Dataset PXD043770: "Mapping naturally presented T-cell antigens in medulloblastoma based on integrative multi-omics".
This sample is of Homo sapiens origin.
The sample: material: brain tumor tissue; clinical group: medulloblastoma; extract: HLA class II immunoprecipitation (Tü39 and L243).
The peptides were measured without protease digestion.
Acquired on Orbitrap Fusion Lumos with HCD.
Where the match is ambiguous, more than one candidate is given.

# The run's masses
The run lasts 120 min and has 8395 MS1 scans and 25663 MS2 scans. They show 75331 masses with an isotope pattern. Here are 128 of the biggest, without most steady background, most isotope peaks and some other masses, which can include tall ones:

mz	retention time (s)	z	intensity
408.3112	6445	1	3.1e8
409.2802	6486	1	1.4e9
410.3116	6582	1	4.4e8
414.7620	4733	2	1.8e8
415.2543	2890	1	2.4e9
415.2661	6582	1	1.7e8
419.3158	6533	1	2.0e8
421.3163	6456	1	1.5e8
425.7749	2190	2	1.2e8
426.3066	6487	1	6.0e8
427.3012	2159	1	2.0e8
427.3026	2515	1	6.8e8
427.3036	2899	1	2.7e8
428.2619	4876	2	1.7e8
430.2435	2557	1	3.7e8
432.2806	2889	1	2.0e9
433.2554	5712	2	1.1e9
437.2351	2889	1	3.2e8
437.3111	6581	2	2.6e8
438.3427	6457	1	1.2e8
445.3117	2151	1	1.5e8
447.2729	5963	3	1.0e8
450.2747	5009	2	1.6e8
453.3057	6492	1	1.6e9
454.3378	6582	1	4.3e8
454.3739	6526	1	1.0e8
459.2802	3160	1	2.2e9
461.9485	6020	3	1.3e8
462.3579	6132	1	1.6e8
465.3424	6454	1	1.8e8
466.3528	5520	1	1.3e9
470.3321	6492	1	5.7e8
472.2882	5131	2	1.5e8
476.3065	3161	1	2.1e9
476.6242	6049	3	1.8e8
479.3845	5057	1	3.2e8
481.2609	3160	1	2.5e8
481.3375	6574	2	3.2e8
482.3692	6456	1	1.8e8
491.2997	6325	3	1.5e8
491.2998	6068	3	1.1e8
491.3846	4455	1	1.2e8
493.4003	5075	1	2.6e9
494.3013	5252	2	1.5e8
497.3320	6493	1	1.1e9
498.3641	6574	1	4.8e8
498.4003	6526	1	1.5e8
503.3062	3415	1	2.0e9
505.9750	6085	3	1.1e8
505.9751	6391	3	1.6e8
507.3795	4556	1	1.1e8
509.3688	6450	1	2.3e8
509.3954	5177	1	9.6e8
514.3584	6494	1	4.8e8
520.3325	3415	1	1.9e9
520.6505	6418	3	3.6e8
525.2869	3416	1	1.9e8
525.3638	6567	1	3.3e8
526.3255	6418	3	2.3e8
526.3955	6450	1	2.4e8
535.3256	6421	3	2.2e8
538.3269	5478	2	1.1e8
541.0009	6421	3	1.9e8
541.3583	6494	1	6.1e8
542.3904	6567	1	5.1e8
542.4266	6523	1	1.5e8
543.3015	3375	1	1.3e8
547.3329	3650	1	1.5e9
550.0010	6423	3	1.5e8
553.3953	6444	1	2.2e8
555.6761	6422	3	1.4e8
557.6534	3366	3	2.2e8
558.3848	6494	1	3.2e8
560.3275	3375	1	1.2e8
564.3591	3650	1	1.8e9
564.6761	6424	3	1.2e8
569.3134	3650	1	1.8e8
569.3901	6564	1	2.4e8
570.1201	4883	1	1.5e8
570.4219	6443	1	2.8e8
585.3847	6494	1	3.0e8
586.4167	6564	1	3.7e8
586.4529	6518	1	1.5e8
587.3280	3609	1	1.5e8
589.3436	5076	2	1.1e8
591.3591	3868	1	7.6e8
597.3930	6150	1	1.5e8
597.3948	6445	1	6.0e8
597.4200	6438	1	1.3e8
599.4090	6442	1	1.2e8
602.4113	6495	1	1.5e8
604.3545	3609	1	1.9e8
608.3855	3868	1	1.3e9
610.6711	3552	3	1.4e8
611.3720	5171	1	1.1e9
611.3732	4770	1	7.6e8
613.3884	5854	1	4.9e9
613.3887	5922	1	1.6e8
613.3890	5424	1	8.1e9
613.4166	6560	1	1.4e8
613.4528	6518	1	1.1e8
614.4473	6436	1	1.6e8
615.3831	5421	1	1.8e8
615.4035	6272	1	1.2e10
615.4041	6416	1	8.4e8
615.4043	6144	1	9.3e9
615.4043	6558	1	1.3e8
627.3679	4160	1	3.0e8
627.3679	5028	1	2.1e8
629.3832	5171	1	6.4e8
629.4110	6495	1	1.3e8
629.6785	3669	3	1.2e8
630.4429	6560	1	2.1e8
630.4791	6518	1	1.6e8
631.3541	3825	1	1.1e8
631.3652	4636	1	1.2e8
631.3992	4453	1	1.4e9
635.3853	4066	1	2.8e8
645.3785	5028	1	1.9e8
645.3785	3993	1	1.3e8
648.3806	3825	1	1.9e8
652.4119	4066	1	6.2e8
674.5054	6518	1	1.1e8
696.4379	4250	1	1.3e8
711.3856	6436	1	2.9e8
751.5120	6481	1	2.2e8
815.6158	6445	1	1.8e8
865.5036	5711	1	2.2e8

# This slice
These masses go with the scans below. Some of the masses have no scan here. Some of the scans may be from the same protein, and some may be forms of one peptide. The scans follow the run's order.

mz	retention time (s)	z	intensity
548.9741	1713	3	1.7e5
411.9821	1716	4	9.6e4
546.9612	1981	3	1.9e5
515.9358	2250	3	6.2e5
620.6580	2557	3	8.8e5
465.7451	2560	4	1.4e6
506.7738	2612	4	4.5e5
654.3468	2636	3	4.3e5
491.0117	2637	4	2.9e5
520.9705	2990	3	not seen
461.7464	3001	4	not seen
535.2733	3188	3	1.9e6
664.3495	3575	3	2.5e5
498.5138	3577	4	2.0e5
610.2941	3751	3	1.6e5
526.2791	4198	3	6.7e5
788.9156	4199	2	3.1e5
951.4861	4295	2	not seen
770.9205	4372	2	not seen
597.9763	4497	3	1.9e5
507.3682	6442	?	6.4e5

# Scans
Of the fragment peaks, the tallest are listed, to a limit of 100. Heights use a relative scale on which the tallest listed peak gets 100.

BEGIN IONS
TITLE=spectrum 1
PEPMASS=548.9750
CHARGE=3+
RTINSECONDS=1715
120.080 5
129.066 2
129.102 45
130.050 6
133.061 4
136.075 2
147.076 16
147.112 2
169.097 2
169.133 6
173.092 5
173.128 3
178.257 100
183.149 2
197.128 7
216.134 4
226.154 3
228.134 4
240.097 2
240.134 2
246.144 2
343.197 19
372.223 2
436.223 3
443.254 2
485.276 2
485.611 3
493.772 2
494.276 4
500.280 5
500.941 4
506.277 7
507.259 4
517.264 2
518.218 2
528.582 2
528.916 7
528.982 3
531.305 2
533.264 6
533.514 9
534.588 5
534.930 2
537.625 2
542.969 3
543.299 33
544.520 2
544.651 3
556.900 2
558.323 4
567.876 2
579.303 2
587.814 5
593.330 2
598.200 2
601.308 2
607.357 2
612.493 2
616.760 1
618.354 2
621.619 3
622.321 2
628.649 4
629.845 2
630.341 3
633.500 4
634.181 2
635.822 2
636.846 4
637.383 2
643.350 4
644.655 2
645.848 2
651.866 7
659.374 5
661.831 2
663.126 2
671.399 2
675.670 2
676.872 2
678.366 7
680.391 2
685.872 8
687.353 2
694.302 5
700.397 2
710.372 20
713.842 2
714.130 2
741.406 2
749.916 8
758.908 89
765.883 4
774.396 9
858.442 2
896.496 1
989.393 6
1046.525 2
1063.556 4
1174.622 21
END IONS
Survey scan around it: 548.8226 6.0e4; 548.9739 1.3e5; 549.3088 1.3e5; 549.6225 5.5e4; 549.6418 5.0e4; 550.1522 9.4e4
Sequence: KPFRINETTSKPVQ
Confidence: secure
Protein: Serpin B10 (SERPINB10, P48595)
Matched peaks: 147.076 -> y1; 246.144 -> y2; 343.197 -> y3; 558.323 -> y5; 659.374 -> y6; 636.846 -> y11^2; 710.372 -> y12^2; 758.908 -> y13^2; 506.277 -> y13^3; 226.154 -> b2; 443.254 -> b7^2; 493.772 -> b8^2; 1174.622 -> b10; 587.814 -> b10^2; 651.866 -> b11^2; 700.397 -> b12^2; 749.916 -> b13^2; 129.066 -> y1-H2O; 130.050 -> y1-NH3; 228.134 -> y2-H2O; 436.223 -> y8-H2O^2; 579.303 -> b10-NH3^2; 643.350 -> b11-NH3^2; 741.406 -> b13-NH3^2; 542.969 -> precursor-H2O^3; 543.299 -> precursor-NH3^3; 169.133 -> int PV-CO; 197.128 -> int PV; 216.134 -> int SK; 531.305 -> int FRIN; 120.080 -> immonium F

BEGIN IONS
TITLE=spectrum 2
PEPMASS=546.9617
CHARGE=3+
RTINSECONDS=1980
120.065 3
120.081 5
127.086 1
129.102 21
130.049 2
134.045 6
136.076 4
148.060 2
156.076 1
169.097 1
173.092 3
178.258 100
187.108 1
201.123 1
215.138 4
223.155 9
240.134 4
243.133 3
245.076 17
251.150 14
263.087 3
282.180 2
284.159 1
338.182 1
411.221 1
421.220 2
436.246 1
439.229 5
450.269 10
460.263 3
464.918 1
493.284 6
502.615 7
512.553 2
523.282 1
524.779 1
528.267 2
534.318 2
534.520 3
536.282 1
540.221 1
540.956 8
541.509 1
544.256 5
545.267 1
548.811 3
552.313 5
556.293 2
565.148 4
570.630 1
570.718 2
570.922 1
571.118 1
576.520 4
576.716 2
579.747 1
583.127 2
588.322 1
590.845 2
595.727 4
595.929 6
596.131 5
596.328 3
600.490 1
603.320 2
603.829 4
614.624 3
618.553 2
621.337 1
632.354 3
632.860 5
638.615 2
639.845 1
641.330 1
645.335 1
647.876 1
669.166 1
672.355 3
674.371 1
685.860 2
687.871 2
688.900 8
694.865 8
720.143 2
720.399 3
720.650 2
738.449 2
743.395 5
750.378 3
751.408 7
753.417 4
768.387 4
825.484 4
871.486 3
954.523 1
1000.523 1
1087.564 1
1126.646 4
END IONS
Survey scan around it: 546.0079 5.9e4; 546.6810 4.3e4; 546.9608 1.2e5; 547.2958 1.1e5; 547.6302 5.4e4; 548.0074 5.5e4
Sequence: HLSTLSEKAKPALED
Confidence: secure
Protein: Apolipoprotein A-I (APOA1, P02647)
Matched peaks: 134.045 -> y1; 263.087 -> y2; 544.256 -> y5; 672.355 -> y6; 743.395 -> y7; 871.486 -> y8; 436.246 -> y8^2; 1000.523 -> y9; 1087.564 -> y10; 694.865 -> y13^2; 751.408 -> y14^2; 251.150 -> b2; 338.182 -> b3; 439.229 -> b4; 552.313 -> b5; 768.387 -> b7; 632.354 -> b12^2; 688.900 -> b13^2; 753.417 -> b14^2; 245.076 -> y2-H2O; 685.860 -> y13-H2O^2; 421.220 -> b4-H2O; 621.337 -> b6-H2O; 750.378 -> b7-H2O; 588.322 -> b11-NH3^2; 223.155 -> a2; 540.956 -> precursor-H2O^3; 282.180 -> int PAL; 411.221 -> int PALE

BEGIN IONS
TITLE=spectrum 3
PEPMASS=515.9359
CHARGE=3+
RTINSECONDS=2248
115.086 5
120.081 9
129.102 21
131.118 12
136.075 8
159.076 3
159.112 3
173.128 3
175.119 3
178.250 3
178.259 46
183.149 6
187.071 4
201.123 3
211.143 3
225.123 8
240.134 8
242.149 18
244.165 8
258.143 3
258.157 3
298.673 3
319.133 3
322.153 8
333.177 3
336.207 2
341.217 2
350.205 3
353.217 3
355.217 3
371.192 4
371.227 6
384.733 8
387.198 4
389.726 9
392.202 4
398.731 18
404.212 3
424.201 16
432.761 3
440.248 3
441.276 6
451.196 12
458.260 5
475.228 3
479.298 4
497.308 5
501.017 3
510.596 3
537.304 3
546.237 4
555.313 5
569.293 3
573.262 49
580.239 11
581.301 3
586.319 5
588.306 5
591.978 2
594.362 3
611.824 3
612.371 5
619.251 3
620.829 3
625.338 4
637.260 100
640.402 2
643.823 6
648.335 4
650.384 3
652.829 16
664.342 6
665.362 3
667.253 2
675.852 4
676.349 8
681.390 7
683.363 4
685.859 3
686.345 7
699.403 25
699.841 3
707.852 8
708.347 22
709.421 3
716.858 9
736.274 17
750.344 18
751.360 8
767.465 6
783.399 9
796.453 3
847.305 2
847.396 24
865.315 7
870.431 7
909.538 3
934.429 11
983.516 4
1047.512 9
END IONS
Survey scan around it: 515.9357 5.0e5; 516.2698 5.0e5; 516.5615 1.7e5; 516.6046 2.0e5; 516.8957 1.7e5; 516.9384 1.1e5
Sequence: LQEKLSPLGEEM(+15.99)R
Confidence: secure
Protein: Apolipoprotein A-I (APOA1, P02647)
Matched peaks: 175.119 -> y1; 322.153 -> y2; 451.196 -> y3; 580.239 -> y4; 637.260 -> y5; 319.133 -> y5^2; 750.344 -> y6; 847.396 -> y7; 424.201 -> y7^2; 934.429 -> y8; 1047.512 -> y9; 588.306 -> y10^2; 652.829 -> y11^2; 716.858 -> y12^2; 242.149 -> b2; 371.192 -> b3; 612.371 -> b5; 699.403 -> b6; 350.205 -> b6^2; 796.453 -> b7; 398.731 -> b7^2; 909.538 -> b8; 686.345 -> b12^2; 258.157 -> y2-CH4SO; 387.198 -> y3-CH4SO; 573.262 -> y5-CH4SO; 619.251 -> y5-H2O; 783.399 -> y7-CH4SO; 392.202 -> y7-CH4SO^2; 870.431 -> y8-CH4SO; 983.516 -> y9-CH4SO; 620.829 -> y11-CH4SO^2; 643.823 -> y11-H2O^2; 707.852 -> y12-H2O^2; 708.347 -> y12-NH3^2; 225.123 -> b2-NH3; 594.362 -> b5-H2O; 681.390 -> b6-H2O; 389.726 -> b7-H2O^2; 159.076 -> int GE-CO; 173.128 -> int LS-CO; 183.149 -> int PL-CO; 187.071 -> int GE; 201.123 -> int LS; 211.143 -> int PL; 240.134 -> int EK-H2O; 258.143 -> int EK; 353.217 -> int EKL-H2O; 371.227 -> int EKL; 458.260 -> int EKLS

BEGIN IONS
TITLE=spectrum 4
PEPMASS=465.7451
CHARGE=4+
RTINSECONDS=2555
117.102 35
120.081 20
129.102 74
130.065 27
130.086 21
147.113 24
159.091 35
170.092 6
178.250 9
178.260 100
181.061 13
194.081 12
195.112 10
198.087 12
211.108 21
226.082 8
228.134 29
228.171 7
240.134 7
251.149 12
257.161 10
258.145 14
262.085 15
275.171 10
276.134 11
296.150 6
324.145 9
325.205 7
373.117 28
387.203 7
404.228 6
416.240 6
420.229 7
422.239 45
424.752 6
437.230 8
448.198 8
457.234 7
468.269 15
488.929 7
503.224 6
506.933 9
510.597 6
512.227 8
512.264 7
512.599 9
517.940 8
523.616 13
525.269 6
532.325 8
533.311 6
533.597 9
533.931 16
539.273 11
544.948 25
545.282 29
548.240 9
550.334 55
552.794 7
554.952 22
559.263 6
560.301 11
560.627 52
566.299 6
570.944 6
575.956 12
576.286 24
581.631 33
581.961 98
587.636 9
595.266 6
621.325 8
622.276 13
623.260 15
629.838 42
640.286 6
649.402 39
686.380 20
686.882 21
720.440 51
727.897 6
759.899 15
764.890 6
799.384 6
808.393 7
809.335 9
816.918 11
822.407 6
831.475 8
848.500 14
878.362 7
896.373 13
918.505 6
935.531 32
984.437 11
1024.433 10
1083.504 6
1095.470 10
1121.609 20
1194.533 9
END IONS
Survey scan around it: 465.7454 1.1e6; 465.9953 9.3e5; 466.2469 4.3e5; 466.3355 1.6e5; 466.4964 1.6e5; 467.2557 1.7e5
Sequence: VQNM(+15.99)LHWSQAVKFQK
Confidence: secure
Protein: Lysosomal acid lipase/cholesteryl ester hydrolase (LIPA, P38571)
Matched peaks: 147.113 -> y1; 275.171 -> y2; 422.239 -> y3; 550.334 -> y4; 649.402 -> y5; 325.205 -> y5^2; 720.440 -> y6; 848.500 -> y7; 424.752 -> y7^2; 935.531 -> y8; 468.269 -> y8^2; 1121.609 -> y9; 629.838 -> y10^2; 420.229 -> y10^3; 686.380 -> y11^2; 759.899 -> y12^2; 506.933 -> y12^3; 816.918 -> y13^2; 544.948 -> y13^3; 587.636 -> y14^3; 228.134 -> b2; 129.102 -> y1-H2O; 130.086 -> y1-NH3; 257.161 -> y2-H2O; 258.145 -> y2-NH3; 404.228 -> y3-H2O; 532.325 -> y4-H2O; 533.311 -> y4-NH3; 831.475 -> y7-NH3; 416.240 -> y7-NH3^2; 918.505 -> y8-NH3; 552.794 -> y9-NH3^2; 621.325 -> y10-NH3^2; 727.897 -> y12-CH4SO^2; 211.108 -> b2-NH3; 1194.533 -> b10-NH3; 437.230 -> int LHW; 503.224 -> int QNM(+15.99)L; 512.227 -> int NM(+15.99)LH; 120.081 -> immonium F; 159.091 -> immonium W; 545.282 -> y13^3 13C; 686.882 -> y11^2 13C

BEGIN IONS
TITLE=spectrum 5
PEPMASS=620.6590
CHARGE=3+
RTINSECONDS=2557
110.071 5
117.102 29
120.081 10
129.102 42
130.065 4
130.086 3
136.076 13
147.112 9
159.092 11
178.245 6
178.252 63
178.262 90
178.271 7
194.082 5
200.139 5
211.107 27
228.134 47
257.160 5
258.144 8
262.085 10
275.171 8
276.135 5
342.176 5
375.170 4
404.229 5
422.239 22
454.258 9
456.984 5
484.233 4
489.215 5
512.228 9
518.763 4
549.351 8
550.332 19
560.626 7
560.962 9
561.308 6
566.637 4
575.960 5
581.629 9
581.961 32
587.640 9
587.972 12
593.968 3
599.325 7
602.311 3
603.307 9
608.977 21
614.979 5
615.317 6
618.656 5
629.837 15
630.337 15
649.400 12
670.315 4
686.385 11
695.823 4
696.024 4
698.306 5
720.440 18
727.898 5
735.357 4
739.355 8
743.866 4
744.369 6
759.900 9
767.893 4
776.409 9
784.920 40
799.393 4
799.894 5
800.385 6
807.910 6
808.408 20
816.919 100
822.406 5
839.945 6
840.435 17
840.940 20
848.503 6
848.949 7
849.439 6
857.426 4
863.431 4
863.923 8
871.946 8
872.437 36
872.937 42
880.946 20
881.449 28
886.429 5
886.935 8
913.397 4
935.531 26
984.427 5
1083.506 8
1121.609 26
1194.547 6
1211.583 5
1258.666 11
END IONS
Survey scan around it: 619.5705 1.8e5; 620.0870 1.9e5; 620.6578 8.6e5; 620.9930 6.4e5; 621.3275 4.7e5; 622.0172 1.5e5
The same neutral mass as scan 4, at another charge and at about the same time. Recurring here: scan 4's y6, y7, y8, y9, y10^2, y11^2, y12^2 and y13^2.
Sequence: VQNM(+15.99)LHWSQAVKFQK
Confidence: secure
Protein: Lysosomal acid lipase/cholesteryl ester hydrolase (LIPA, P38571)
Matched peaks: 147.112 -> y1; 275.171 -> y2; 422.239 -> y3; 550.332 -> y4; 649.400 -> y5; 720.440 -> y6; 848.503 -> y7; 935.531 -> y8; 1121.609 -> y9; 561.308 -> y9^2; 1258.666 -> y10; 629.837 -> y10^2; 686.385 -> y11^2; 759.900 -> y12^2; 816.919 -> y13^2; 880.946 -> y14^2; 228.134 -> b2; 342.176 -> b3; 489.215 -> b4; 739.355 -> b6; 857.426 -> b14^2; 129.102 -> y1-H2O; 130.086 -> y1-NH3; 257.160 -> y2-H2O; 258.144 -> y2-NH3; 404.229 -> y3-H2O; 727.898 -> y12-CH4SO^2; 784.920 -> y13-CH4SO^2; 807.910 -> y13-H2O^2; 808.408 -> y13-NH3^2; 848.949 -> y14-CH4SO^2; 871.946 -> y14-H2O^2; 872.437 -> y14-NH3^2; 211.107 -> b2-NH3; 200.139 -> a2; 599.325 -> precursor-CH4SO^3; 614.979 -> precursor-NH3^3; 262.085 -> int NM(+15.99); 276.135 -> int FQ; 375.170 -> int NM(+15.99)L; 512.228 -> int NM(+15.99)LH; 110.071 -> immonium H; 120.081 -> immonium F; 159.092 -> immonium W; 615.317 -> precursor-NH3^3 13C; 630.337 -> y10^2 13C; 872.937 -> y14-NH3^2 13C; 881.449 -> y14^2 13C

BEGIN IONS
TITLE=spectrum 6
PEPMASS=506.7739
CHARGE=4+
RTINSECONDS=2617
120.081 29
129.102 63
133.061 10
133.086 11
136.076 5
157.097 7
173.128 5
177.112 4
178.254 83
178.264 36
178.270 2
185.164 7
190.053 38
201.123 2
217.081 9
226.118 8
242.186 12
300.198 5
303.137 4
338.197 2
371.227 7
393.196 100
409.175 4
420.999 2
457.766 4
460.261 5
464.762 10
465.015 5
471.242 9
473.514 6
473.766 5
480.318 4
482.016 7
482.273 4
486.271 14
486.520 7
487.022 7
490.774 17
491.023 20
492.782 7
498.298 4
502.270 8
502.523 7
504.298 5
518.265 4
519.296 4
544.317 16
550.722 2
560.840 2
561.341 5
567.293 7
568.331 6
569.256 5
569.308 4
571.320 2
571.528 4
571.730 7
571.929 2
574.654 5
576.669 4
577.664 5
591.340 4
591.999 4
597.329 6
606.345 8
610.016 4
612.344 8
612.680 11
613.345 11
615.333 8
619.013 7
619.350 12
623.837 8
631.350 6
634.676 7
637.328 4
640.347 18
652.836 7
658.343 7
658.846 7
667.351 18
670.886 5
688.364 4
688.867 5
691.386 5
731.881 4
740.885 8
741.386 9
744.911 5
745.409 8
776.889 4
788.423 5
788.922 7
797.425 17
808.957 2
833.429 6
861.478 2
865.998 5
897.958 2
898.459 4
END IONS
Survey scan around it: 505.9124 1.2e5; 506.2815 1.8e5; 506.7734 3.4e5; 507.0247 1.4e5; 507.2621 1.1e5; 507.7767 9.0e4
Sequence: (+42.01)-M(+15.99)IKLFSLKQQKKEEES
Confidence: secure
Protein: NEDD8-conjugating enzyme Ubc12 (UBE2M, P61081)
Matched peaks: 567.293 -> y9^2; 623.837 -> y10^2; 667.351 -> y11^2; 740.885 -> y12^2; 797.425 -> y13^2; 861.478 -> y14^2; 574.654 -> y14^3; 612.344 -> y15^3; 190.053 -> b1; 303.137 -> b2; 544.317 -> b4; 691.386 -> b5; 597.329 -> b14^3; 640.347 -> b15^3; 217.081 -> y2-H2O; 658.343 -> y11-H2O^2; 658.846 -> y11-NH3^2; 731.881 -> y12-H2O^2; 788.423 -> y13-H2O^2; 788.922 -> y13-NH3^2; 480.318 -> b4-CH4SO; 490.774 -> precursor-CH4SO^4; 502.270 -> precursor-H2O^4; 502.523 -> precursor-NH3^4; 120.081 -> immonium F; 491.023 -> precursor-CH4SO^4 13C; 612.680 -> y15^3 13C; 741.386 -> y12^2 13C

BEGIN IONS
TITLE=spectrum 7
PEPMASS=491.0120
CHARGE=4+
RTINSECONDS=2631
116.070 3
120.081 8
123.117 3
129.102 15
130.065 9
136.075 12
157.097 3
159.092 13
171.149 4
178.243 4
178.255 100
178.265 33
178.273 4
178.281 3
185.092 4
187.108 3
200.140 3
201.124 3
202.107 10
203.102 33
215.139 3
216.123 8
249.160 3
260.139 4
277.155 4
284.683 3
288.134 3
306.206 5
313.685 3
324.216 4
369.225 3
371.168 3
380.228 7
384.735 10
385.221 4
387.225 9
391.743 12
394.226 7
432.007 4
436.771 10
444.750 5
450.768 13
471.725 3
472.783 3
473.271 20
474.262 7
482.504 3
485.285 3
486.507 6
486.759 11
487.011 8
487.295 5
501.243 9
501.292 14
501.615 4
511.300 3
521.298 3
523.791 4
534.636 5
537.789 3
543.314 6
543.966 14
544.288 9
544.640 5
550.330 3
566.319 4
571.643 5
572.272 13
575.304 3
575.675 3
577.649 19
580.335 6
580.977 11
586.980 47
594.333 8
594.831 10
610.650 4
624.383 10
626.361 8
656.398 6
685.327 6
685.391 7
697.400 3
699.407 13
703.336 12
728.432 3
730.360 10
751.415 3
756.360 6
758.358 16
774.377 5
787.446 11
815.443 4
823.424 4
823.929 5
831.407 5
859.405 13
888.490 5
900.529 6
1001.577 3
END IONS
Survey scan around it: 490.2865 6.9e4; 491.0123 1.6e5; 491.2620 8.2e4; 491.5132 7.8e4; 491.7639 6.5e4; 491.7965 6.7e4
Sequence: LPREKYLTWASRQEPS
Confidence: secure
Protein: Immunoglobulin heavy constant alpha 1 (IGHA1, P01876) (or a close relative)
Matched peaks: 203.102 -> y2; 703.336 -> y6; 774.377 -> y7; 624.383 -> b5; 787.446 -> b6; 394.226 -> b6^2; 900.529 -> b7; 450.768 -> b7^2; 1001.577 -> b8; 501.292 -> b8^2; 594.333 -> b9^2; 751.415 -> b12^2; 815.443 -> b13^2; 543.966 -> b13^3; 586.980 -> b14^3; 185.092 -> y2-H2O; 685.327 -> y6-H2O; 756.360 -> y7-H2O; 471.725 -> y8-H2O^2; 385.221 -> b6-H2O^2; 486.507 -> precursor-H2O^4; 486.759 -> precursor-NH3^4; 501.243 -> int SRQE; 511.300 -> int PREK; 136.075 -> immonium Y; 159.092 -> immonium W; 487.011 -> precursor-NH3^4 13C; 594.831 -> b9^2 13C

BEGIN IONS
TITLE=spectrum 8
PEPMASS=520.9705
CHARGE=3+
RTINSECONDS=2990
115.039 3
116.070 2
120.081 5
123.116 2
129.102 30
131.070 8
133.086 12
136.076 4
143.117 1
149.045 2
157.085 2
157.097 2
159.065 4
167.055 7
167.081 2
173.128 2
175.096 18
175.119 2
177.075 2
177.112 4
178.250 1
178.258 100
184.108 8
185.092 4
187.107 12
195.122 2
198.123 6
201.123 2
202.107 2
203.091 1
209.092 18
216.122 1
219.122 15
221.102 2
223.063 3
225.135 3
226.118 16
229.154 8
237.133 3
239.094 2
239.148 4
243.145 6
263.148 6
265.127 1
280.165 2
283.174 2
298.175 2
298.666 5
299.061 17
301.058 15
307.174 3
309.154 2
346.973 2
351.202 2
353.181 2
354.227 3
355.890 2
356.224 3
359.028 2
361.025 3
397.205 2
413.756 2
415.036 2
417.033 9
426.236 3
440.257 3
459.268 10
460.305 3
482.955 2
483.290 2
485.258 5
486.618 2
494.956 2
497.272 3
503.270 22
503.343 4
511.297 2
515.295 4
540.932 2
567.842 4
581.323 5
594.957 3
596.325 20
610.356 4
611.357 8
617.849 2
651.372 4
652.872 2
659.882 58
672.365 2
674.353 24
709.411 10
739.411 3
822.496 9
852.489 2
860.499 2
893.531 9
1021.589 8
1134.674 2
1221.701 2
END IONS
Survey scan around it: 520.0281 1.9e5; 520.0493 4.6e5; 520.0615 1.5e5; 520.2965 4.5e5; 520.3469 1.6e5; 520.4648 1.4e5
Sequence: NKPSIQALIHGLNR
Confidence: secure
Protein: 26S proteasome non-ATPase regulatory subunit 14 (PSMD14, O00487)
Matched peaks: 175.119 -> y1; 459.268 -> y4; 596.325 -> y5; 298.666 -> y5^2; 709.411 -> y6; 822.496 -> y7; 893.531 -> y8; 1021.589 -> y9; 511.297 -> y9^2; 1134.674 -> y10; 567.842 -> y10^2; 1221.701 -> y11; 611.357 -> y11^2; 659.882 -> y12^2; 440.257 -> y12^3; 482.955 -> y13^3; 243.145 -> b2; 739.411 -> b7; 852.489 -> b8; 483.290 -> b9^2; 651.372 -> y12-NH3^2; 225.135 -> b2-H2O; 226.118 -> b2-NH3; 515.295 -> precursor-NH3^3; 280.165 -> int PSI-H2O; 298.175 -> int PSI; 426.236 -> int PSIQ; 497.272 -> int PSIQA; 610.356 -> int PSIQAL

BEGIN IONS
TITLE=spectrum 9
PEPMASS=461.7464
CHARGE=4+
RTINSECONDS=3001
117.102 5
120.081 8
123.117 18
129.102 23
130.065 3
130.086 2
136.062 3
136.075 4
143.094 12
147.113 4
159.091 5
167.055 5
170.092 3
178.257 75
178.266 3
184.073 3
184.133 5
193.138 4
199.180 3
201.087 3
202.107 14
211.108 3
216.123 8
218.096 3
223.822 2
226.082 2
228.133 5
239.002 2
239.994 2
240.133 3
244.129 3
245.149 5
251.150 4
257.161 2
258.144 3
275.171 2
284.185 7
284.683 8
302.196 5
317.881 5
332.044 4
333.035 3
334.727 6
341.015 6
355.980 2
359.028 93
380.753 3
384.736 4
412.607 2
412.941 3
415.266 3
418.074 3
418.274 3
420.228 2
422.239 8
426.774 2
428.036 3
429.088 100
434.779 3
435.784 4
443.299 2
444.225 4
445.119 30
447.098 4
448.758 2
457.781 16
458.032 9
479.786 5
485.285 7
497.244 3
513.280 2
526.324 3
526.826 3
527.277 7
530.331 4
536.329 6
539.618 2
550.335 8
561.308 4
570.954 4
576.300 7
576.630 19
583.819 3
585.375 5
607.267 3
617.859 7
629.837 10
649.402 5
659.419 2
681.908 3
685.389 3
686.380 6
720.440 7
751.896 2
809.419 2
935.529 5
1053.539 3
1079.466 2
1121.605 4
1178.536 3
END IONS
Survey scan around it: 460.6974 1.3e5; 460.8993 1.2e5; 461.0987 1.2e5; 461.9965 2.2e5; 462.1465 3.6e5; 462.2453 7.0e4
Against scan 4, the neutral mass is about 15.99 Da lighter. The peaks in common include that scan's y4, y5, y6, y8, y9, y10^2, y10^3 and y11^2. Moved by the same mass, divided by the ion's charge: scan 4's y12^2 to 751.896, y13^3 to 539.618.
Sequence: VQNMLHWSQAVKFQK
Confidence: probable
Protein: Lysosomal acid lipase/cholesteryl ester hydrolase (LIPA, P38571)
Matched peaks: 147.113 -> y1; 275.171 -> y2; 422.239 -> y3; 550.335 -> y4; 649.402 -> y5; 720.440 -> y6; 935.529 -> y8; 1121.605 -> y9; 561.308 -> y9^2; 629.837 -> y10^2; 420.228 -> y10^3; 686.380 -> y11^2; 751.896 -> y12^2; 539.618 -> y13^3; 228.133 -> b2; 129.102 -> y1-H2O; 130.086 -> y1-NH3; 257.161 -> y2-H2O; 258.144 -> y2-NH3; 211.108 -> b2-NH3; 1178.536 -> b10-NH3; 120.081 -> immonium F; 159.091 -> immonium W

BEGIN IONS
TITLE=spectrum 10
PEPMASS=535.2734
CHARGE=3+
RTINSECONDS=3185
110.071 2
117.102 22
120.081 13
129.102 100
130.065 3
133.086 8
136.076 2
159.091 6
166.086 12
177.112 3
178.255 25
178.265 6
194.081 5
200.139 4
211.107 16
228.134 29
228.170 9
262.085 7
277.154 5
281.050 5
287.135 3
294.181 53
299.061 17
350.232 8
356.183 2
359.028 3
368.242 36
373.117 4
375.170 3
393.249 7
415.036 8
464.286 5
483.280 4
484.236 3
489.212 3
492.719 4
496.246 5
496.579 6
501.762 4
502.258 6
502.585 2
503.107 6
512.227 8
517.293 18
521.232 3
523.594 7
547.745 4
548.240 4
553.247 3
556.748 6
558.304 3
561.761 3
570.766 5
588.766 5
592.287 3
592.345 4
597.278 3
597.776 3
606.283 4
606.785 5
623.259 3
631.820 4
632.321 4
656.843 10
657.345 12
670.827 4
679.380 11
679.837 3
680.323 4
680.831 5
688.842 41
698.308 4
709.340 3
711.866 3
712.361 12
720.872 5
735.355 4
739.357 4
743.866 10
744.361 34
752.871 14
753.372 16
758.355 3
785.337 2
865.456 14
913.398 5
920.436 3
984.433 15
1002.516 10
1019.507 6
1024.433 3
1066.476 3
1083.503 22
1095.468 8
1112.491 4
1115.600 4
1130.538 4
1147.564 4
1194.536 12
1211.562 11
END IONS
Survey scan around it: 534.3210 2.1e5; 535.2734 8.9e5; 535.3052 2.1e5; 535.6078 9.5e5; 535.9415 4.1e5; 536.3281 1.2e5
Compared with scan 4, this peptide measures about 256.15 Da lighter. Shared peaks include scan 4's b2. Shifted by that mass: scan 4's y3 to 166.086 (y1 here), y4 to 294.181 (y2 here), y5 to 393.249 (y3 here), y6 to 464.286 (y4 here), y7 to 592.345 (y5 here).
Sequence: VQNM(+15.99)LHWSQAVKF
Confidence: secure
Protein: Lysosomal acid lipase/cholesteryl ester hydrolase (LIPA, P38571)
Matched peaks: 166.086 -> y1; 294.181 -> y2; 393.249 -> y3; 464.286 -> y4; 592.345 -> y5; 679.380 -> y6; 865.456 -> y7; 1002.516 -> y8; 501.762 -> y8^2; 1115.600 -> y9; 558.304 -> y9^2; 631.820 -> y10^2; 688.842 -> y11^2; 752.871 -> y12^2; 228.134 -> b2; 489.212 -> b4; 739.357 -> b6; 570.766 -> b9^2; 1211.562 -> b10; 606.283 -> b10^2; 277.154 -> y2-NH3; 656.843 -> y11-CH4SO^2; 679.837 -> y11-H2O^2; 680.323 -> y11-NH3^2; 720.872 -> y12-CH4SO^2; 743.866 -> y12-H2O^2; 744.361 -> y12-NH3^2; 211.107 -> b2-NH3; 561.761 -> b9-H2O^2; 1147.564 -> b10-CH4SO; 1194.536 -> b10-NH3; 597.278 -> b10-H2O^2; 597.776 -> b10-NH3^2; 200.139 -> a2; 287.135 -> int SQA; 375.170 -> int NM(+15.99)L; 512.227 -> int NM(+15.99)LH; 110.071 -> immonium H; 120.081 -> immonium F; 159.091 -> immonium W; 606.785 -> b10^2 13C; 632.321 -> y10^2 13C; 657.345 -> y11-CH4SO^2 13C; 680.831 -> y11-NH3^2 13C; 753.372 -> y12^2 13C

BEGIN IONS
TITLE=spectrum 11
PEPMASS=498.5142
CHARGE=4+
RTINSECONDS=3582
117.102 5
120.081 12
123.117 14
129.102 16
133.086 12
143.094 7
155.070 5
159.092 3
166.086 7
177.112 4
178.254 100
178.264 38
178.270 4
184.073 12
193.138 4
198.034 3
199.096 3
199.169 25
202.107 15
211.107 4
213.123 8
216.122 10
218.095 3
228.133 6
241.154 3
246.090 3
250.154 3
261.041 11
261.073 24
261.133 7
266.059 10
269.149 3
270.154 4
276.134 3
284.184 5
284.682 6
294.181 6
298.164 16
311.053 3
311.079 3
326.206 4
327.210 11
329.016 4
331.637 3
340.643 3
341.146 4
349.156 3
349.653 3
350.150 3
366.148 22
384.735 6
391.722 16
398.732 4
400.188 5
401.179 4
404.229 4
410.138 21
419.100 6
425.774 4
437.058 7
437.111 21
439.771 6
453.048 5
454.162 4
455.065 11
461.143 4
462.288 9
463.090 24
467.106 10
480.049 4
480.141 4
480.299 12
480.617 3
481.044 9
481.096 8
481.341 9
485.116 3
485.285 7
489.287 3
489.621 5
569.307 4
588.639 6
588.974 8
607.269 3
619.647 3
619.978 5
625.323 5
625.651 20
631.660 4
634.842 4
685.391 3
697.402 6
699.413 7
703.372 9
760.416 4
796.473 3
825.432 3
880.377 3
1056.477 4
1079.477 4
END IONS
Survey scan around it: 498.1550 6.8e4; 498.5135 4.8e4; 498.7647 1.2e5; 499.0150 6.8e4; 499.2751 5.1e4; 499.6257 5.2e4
Compared with scan 9, the neutral mass is about 147.07 Da heavier. Recurring here: scan 9's b2. Moved by the same mass, divided by the ion's charge: scan 9's y1 to 294.181 (y2 here), y3 to 569.307 (y4 here), y4 to 697.402 (y5 here), y5 to 796.473 (y6 here), y9^2 to 634.842 (y10^2 here).
Sequence: VQNMLHWSQAVKFQKF
Confidence: probable
Protein: Lysosomal acid lipase/cholesteryl ester hydrolase (LIPA, P38571)
Matched peaks: 166.086 -> y1; 294.181 -> y2; 569.307 -> y4; 697.402 -> y5; 796.473 -> y6; 634.842 -> y10^2; 703.372 -> y11^2; 825.432 -> y13^2; 588.639 -> y14^3; 228.133 -> b2; 404.229 -> y3-H2O; 211.107 -> b2-NH3; 120.081 -> immonium F; 159.092 -> immonium W; 588.974 -> y14^3 13C

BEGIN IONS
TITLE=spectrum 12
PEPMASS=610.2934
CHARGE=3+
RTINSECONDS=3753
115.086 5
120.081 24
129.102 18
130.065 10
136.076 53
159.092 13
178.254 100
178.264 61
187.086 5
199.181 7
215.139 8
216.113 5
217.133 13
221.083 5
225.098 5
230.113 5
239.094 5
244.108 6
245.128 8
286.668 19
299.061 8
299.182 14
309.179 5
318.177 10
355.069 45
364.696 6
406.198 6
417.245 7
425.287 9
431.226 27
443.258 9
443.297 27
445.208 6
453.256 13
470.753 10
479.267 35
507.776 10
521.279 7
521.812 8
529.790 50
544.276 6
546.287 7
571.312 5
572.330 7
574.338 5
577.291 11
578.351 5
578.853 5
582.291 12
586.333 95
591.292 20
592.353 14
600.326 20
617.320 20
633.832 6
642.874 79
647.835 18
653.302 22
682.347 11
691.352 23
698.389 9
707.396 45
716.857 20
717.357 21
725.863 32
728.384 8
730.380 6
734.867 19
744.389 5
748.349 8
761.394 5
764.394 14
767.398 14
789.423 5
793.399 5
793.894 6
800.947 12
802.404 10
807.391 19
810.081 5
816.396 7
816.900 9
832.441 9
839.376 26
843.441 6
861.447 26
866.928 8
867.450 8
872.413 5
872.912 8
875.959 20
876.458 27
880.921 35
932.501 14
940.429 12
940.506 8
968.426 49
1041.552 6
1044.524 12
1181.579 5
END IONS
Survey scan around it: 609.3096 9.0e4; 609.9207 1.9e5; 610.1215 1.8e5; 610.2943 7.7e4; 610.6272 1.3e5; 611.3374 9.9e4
Sequence: GRFYEWEPFAEVKGN
Confidence: secure
Protein: Thrombospondin type-1 domain-containing protein 4 (THSD4, Q6ZMP0)
Matched peaks: 318.177 -> y3; 417.245 -> y4; 546.287 -> y5; 617.320 -> y6; 764.394 -> y7; 861.447 -> y8; 431.226 -> y8^2; 653.302 -> b5; 839.376 -> b6; 968.426 -> b7; 843.441 -> y8-H2O; 940.429 -> a7; 120.081 -> immonium F; 136.076 -> immonium Y; 159.092 -> immonium W

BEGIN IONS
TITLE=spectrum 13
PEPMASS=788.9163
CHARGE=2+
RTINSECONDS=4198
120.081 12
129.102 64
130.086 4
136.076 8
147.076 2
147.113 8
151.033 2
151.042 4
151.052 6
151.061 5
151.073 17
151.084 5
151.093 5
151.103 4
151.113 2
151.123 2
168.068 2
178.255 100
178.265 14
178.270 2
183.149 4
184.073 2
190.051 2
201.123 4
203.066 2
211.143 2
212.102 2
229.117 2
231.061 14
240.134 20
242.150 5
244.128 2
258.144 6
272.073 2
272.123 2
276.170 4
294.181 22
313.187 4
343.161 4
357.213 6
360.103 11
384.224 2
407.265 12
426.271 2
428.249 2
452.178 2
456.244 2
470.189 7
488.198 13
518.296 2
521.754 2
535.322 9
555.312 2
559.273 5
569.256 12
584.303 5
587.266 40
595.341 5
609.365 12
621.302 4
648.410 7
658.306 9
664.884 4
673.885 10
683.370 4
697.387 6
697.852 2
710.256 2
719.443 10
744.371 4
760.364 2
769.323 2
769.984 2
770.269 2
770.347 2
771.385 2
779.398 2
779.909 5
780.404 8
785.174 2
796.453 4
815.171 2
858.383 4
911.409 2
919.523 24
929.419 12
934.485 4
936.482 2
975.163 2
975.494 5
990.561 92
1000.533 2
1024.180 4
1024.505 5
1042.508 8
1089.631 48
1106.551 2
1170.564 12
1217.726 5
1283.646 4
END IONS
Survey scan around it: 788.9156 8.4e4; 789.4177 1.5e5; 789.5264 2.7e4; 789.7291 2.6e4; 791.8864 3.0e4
Sequence: DDEKVAEAALQIFK
Confidence: secure
Protein: Sister chromatid cohesion protein PDS5 homolog B (PDS5B, Q9NTI5)
Matched peaks: 147.113 -> y1; 294.181 -> y2; 407.265 -> y3; 535.322 -> y4; 648.410 -> y5; 719.443 -> y6; 919.523 -> y8; 990.561 -> y9; 1089.631 -> y10; 1217.726 -> y11; 609.365 -> y11^2; 673.885 -> y12^2; 231.061 -> b2; 360.103 -> b3; 488.198 -> b4; 587.266 -> b5; 658.306 -> b6; 858.383 -> b8; 929.419 -> b9; 1042.508 -> b10; 521.754 -> b10^2; 1170.564 -> b11; 1283.646 -> b12; 129.102 -> y1-H2O; 130.086 -> y1-NH3; 276.170 -> y2-H2O; 518.296 -> y4-NH3; 664.884 -> y12-H2O^2; 470.189 -> b4-H2O; 569.256 -> b5-H2O; 911.409 -> b9-H2O; 203.066 -> a2; 559.273 -> a5; 779.909 -> precursor-H2O^2; 780.404 -> precursor-NH3^2; 240.134 -> int EK-H2O; 242.150 -> int LQ; 258.144 -> int EK; 272.123 -> int AEA; 313.187 -> int ALQ; 343.161 -> int AEAA; 357.213 -> int EKV; 384.224 -> int AALQ; 426.271 -> int ALQI; 428.249 -> int EKVA; 120.081 -> immonium F

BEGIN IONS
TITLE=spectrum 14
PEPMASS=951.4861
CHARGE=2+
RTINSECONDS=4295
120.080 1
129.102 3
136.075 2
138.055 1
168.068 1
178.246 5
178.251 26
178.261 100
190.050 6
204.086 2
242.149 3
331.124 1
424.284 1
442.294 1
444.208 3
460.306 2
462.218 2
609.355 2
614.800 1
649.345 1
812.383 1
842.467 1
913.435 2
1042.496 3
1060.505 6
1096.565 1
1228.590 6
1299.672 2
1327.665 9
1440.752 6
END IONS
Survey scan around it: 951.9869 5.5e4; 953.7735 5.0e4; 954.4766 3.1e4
Sequence: unknown

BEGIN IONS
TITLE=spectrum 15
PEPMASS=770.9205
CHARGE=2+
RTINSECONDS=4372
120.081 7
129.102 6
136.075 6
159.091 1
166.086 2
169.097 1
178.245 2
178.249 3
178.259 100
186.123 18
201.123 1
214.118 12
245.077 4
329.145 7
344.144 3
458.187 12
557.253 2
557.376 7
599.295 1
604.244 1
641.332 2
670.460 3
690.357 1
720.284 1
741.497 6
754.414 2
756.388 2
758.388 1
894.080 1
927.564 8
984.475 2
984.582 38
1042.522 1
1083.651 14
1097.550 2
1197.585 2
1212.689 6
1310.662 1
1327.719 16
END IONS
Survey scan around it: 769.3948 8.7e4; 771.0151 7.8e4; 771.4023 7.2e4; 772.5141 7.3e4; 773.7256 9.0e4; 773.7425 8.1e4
Sequence: NVDEVGGEALGRLLV
Confidence: secure
Protein: Hemoglobin subunit beta (HBB, P68871) (or a close relative)
Matched peaks: 557.376 -> y5; 670.460 -> y6; 741.497 -> y7; 927.564 -> y9; 984.582 -> y10; 1083.651 -> y11; 1212.689 -> y12; 1327.719 -> y13; 214.118 -> b2; 329.145 -> b3; 458.187 -> b4; 557.253 -> b5; 1197.585 -> b12; 599.295 -> b12^2; 1310.662 -> b13; 186.123 -> a2; 245.077 -> int DE; 344.144 -> int VDE

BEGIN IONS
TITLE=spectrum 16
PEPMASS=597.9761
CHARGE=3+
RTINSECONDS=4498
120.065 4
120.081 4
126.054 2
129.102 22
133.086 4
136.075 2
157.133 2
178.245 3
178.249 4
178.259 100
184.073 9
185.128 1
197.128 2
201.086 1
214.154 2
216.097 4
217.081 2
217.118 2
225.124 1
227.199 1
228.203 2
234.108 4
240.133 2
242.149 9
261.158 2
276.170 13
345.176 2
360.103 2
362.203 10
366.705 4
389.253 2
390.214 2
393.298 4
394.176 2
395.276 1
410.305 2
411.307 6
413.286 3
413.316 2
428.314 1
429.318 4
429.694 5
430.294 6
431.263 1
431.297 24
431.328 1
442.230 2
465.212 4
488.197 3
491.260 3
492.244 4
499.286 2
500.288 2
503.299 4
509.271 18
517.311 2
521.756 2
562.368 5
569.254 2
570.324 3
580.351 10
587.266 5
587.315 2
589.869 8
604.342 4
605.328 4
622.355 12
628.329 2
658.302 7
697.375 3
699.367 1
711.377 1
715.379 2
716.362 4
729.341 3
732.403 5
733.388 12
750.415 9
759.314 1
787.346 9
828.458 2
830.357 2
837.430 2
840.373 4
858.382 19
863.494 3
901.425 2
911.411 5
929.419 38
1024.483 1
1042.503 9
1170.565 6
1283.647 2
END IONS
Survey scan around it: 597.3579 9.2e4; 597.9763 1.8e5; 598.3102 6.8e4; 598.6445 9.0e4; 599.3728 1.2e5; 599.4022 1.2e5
Against scan 13, this peptide measures about 215.09 Da heavier. Recurring here: that scan's b5, b6, b8, b9, b10, b10^2, b11 and b12. Shifted by that mass: scan 13's y1 to 362.203 (y3 here), y2 to 509.271 (y4 here), y3 to 622.355 (y5 here), y4 to 750.415 (y6 here), y5 to 863.494 (y7 here).
Sequence: DDEKVAEAALQIFKNT
Confidence: secure
Protein: Sister chromatid cohesion protein PDS5 homolog B (PDS5B, Q9NTI5)
Matched peaks: 120.065 -> y1; 234.108 -> y2; 362.203 -> y3; 509.271 -> y4; 622.355 -> y5; 750.415 -> y6; 863.494 -> y7; 360.103 -> b3; 488.197 -> b4; 587.266 -> b5; 658.302 -> b6; 787.346 -> b7; 394.176 -> b7^2; 858.382 -> b8; 429.694 -> b8^2; 929.419 -> b9; 465.212 -> b9^2; 1042.503 -> b10; 521.756 -> b10^2; 1170.565 -> b11; 1283.647 -> b12; 216.097 -> y2-H2O; 217.081 -> y2-NH3; 345.176 -> y3-NH3; 491.260 -> y4-H2O; 492.244 -> y4-NH3; 604.342 -> y5-H2O; 605.328 -> y5-NH3; 732.403 -> y6-H2O; 733.388 -> y6-NH3; 366.705 -> y6-H2O^2; 569.254 -> b5-H2O; 840.373 -> b8-H2O; 911.411 -> b9-H2O; 1024.483 -> b10-H2O; 901.425 -> a9; 157.133 -> int AL-CO; 185.128 -> int AL; 201.086 -> int AE; 214.154 -> int LQ-CO; 242.149 -> int LQ; 261.158 -> int IF; 276.170 -> int FK; 389.253 -> int IFK; 390.214 -> int FKN; 503.299 -> int IFKN; 517.311 -> int QIFK; 120.081 -> immonium F

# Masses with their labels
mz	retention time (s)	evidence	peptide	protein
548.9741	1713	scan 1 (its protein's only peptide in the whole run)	KPFRINETTSKPVQ	SERPINB10 (rests on one peptide)
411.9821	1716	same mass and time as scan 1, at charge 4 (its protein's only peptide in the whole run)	KPFRINETTSKPVQ	SERPINB10 (rests on one peptide)
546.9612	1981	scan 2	HLSTLSEKAKPALED	APOA1
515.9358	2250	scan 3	LQEKLSPLGEEM(+15.99)R	APOA1
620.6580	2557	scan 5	VQNM(+15.99)LHWSQAVKFQK	LIPA
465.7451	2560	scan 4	VQNM(+15.99)LHWSQAVKFQK	LIPA
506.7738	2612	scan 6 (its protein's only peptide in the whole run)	(+42.01)-M(+15.99)IKLFSLKQQKKEEES	UBE2M (rests on one peptide)
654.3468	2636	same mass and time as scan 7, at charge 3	LPREKYLTWASRQEPS	IGHA1 (or a close relative)
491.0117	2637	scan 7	LPREKYLTWASRQEPS	IGHA1 (or a close relative)
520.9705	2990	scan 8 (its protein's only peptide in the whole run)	NKPSIQALIHGLNR	PSMD14 (rests on one peptide)
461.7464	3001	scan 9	VQNMLHWSQAVKFQK	LIPA
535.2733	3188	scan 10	VQNM(+15.99)LHWSQAVKF	LIPA
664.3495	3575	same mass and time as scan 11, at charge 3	VQNMLHWSQAVKFQKF	LIPA
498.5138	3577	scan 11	VQNMLHWSQAVKFQKF	LIPA
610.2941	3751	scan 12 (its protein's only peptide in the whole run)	GRFYEWEPFAEVKGN	THSD4 (rests on one peptide)
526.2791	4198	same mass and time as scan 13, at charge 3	DDEKVAEAALQIFK	PDS5B
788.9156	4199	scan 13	DDEKVAEAALQIFK	PDS5B
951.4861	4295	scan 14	not assigned	-
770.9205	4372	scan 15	NVDEVGGEALGRLLV	HBB (or a close relative)
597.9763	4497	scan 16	DDEKVAEAALQIFKNT	PDS5B
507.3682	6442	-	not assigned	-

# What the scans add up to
- Scans 2 and 3: 2 peptides of Apolipoprotein A-I (APOA1, P02647). These scans cover residues 161-173 and 223-237 of its 267 residues.
- Scans 4, 5, 9, 10 and 11: 3 peptides of Lysosomal acid lipase/cholesteryl ester hydrolase (LIPA, P38571). These scans cover residues 290-305 of its 399 residues.
- Scans 13 and 16: 2 peptides of Sister chromatid cohesion protein PDS5 homolog B (PDS5B, Q9NTI5). These scans cover residues 680-695 of its 1447 residues.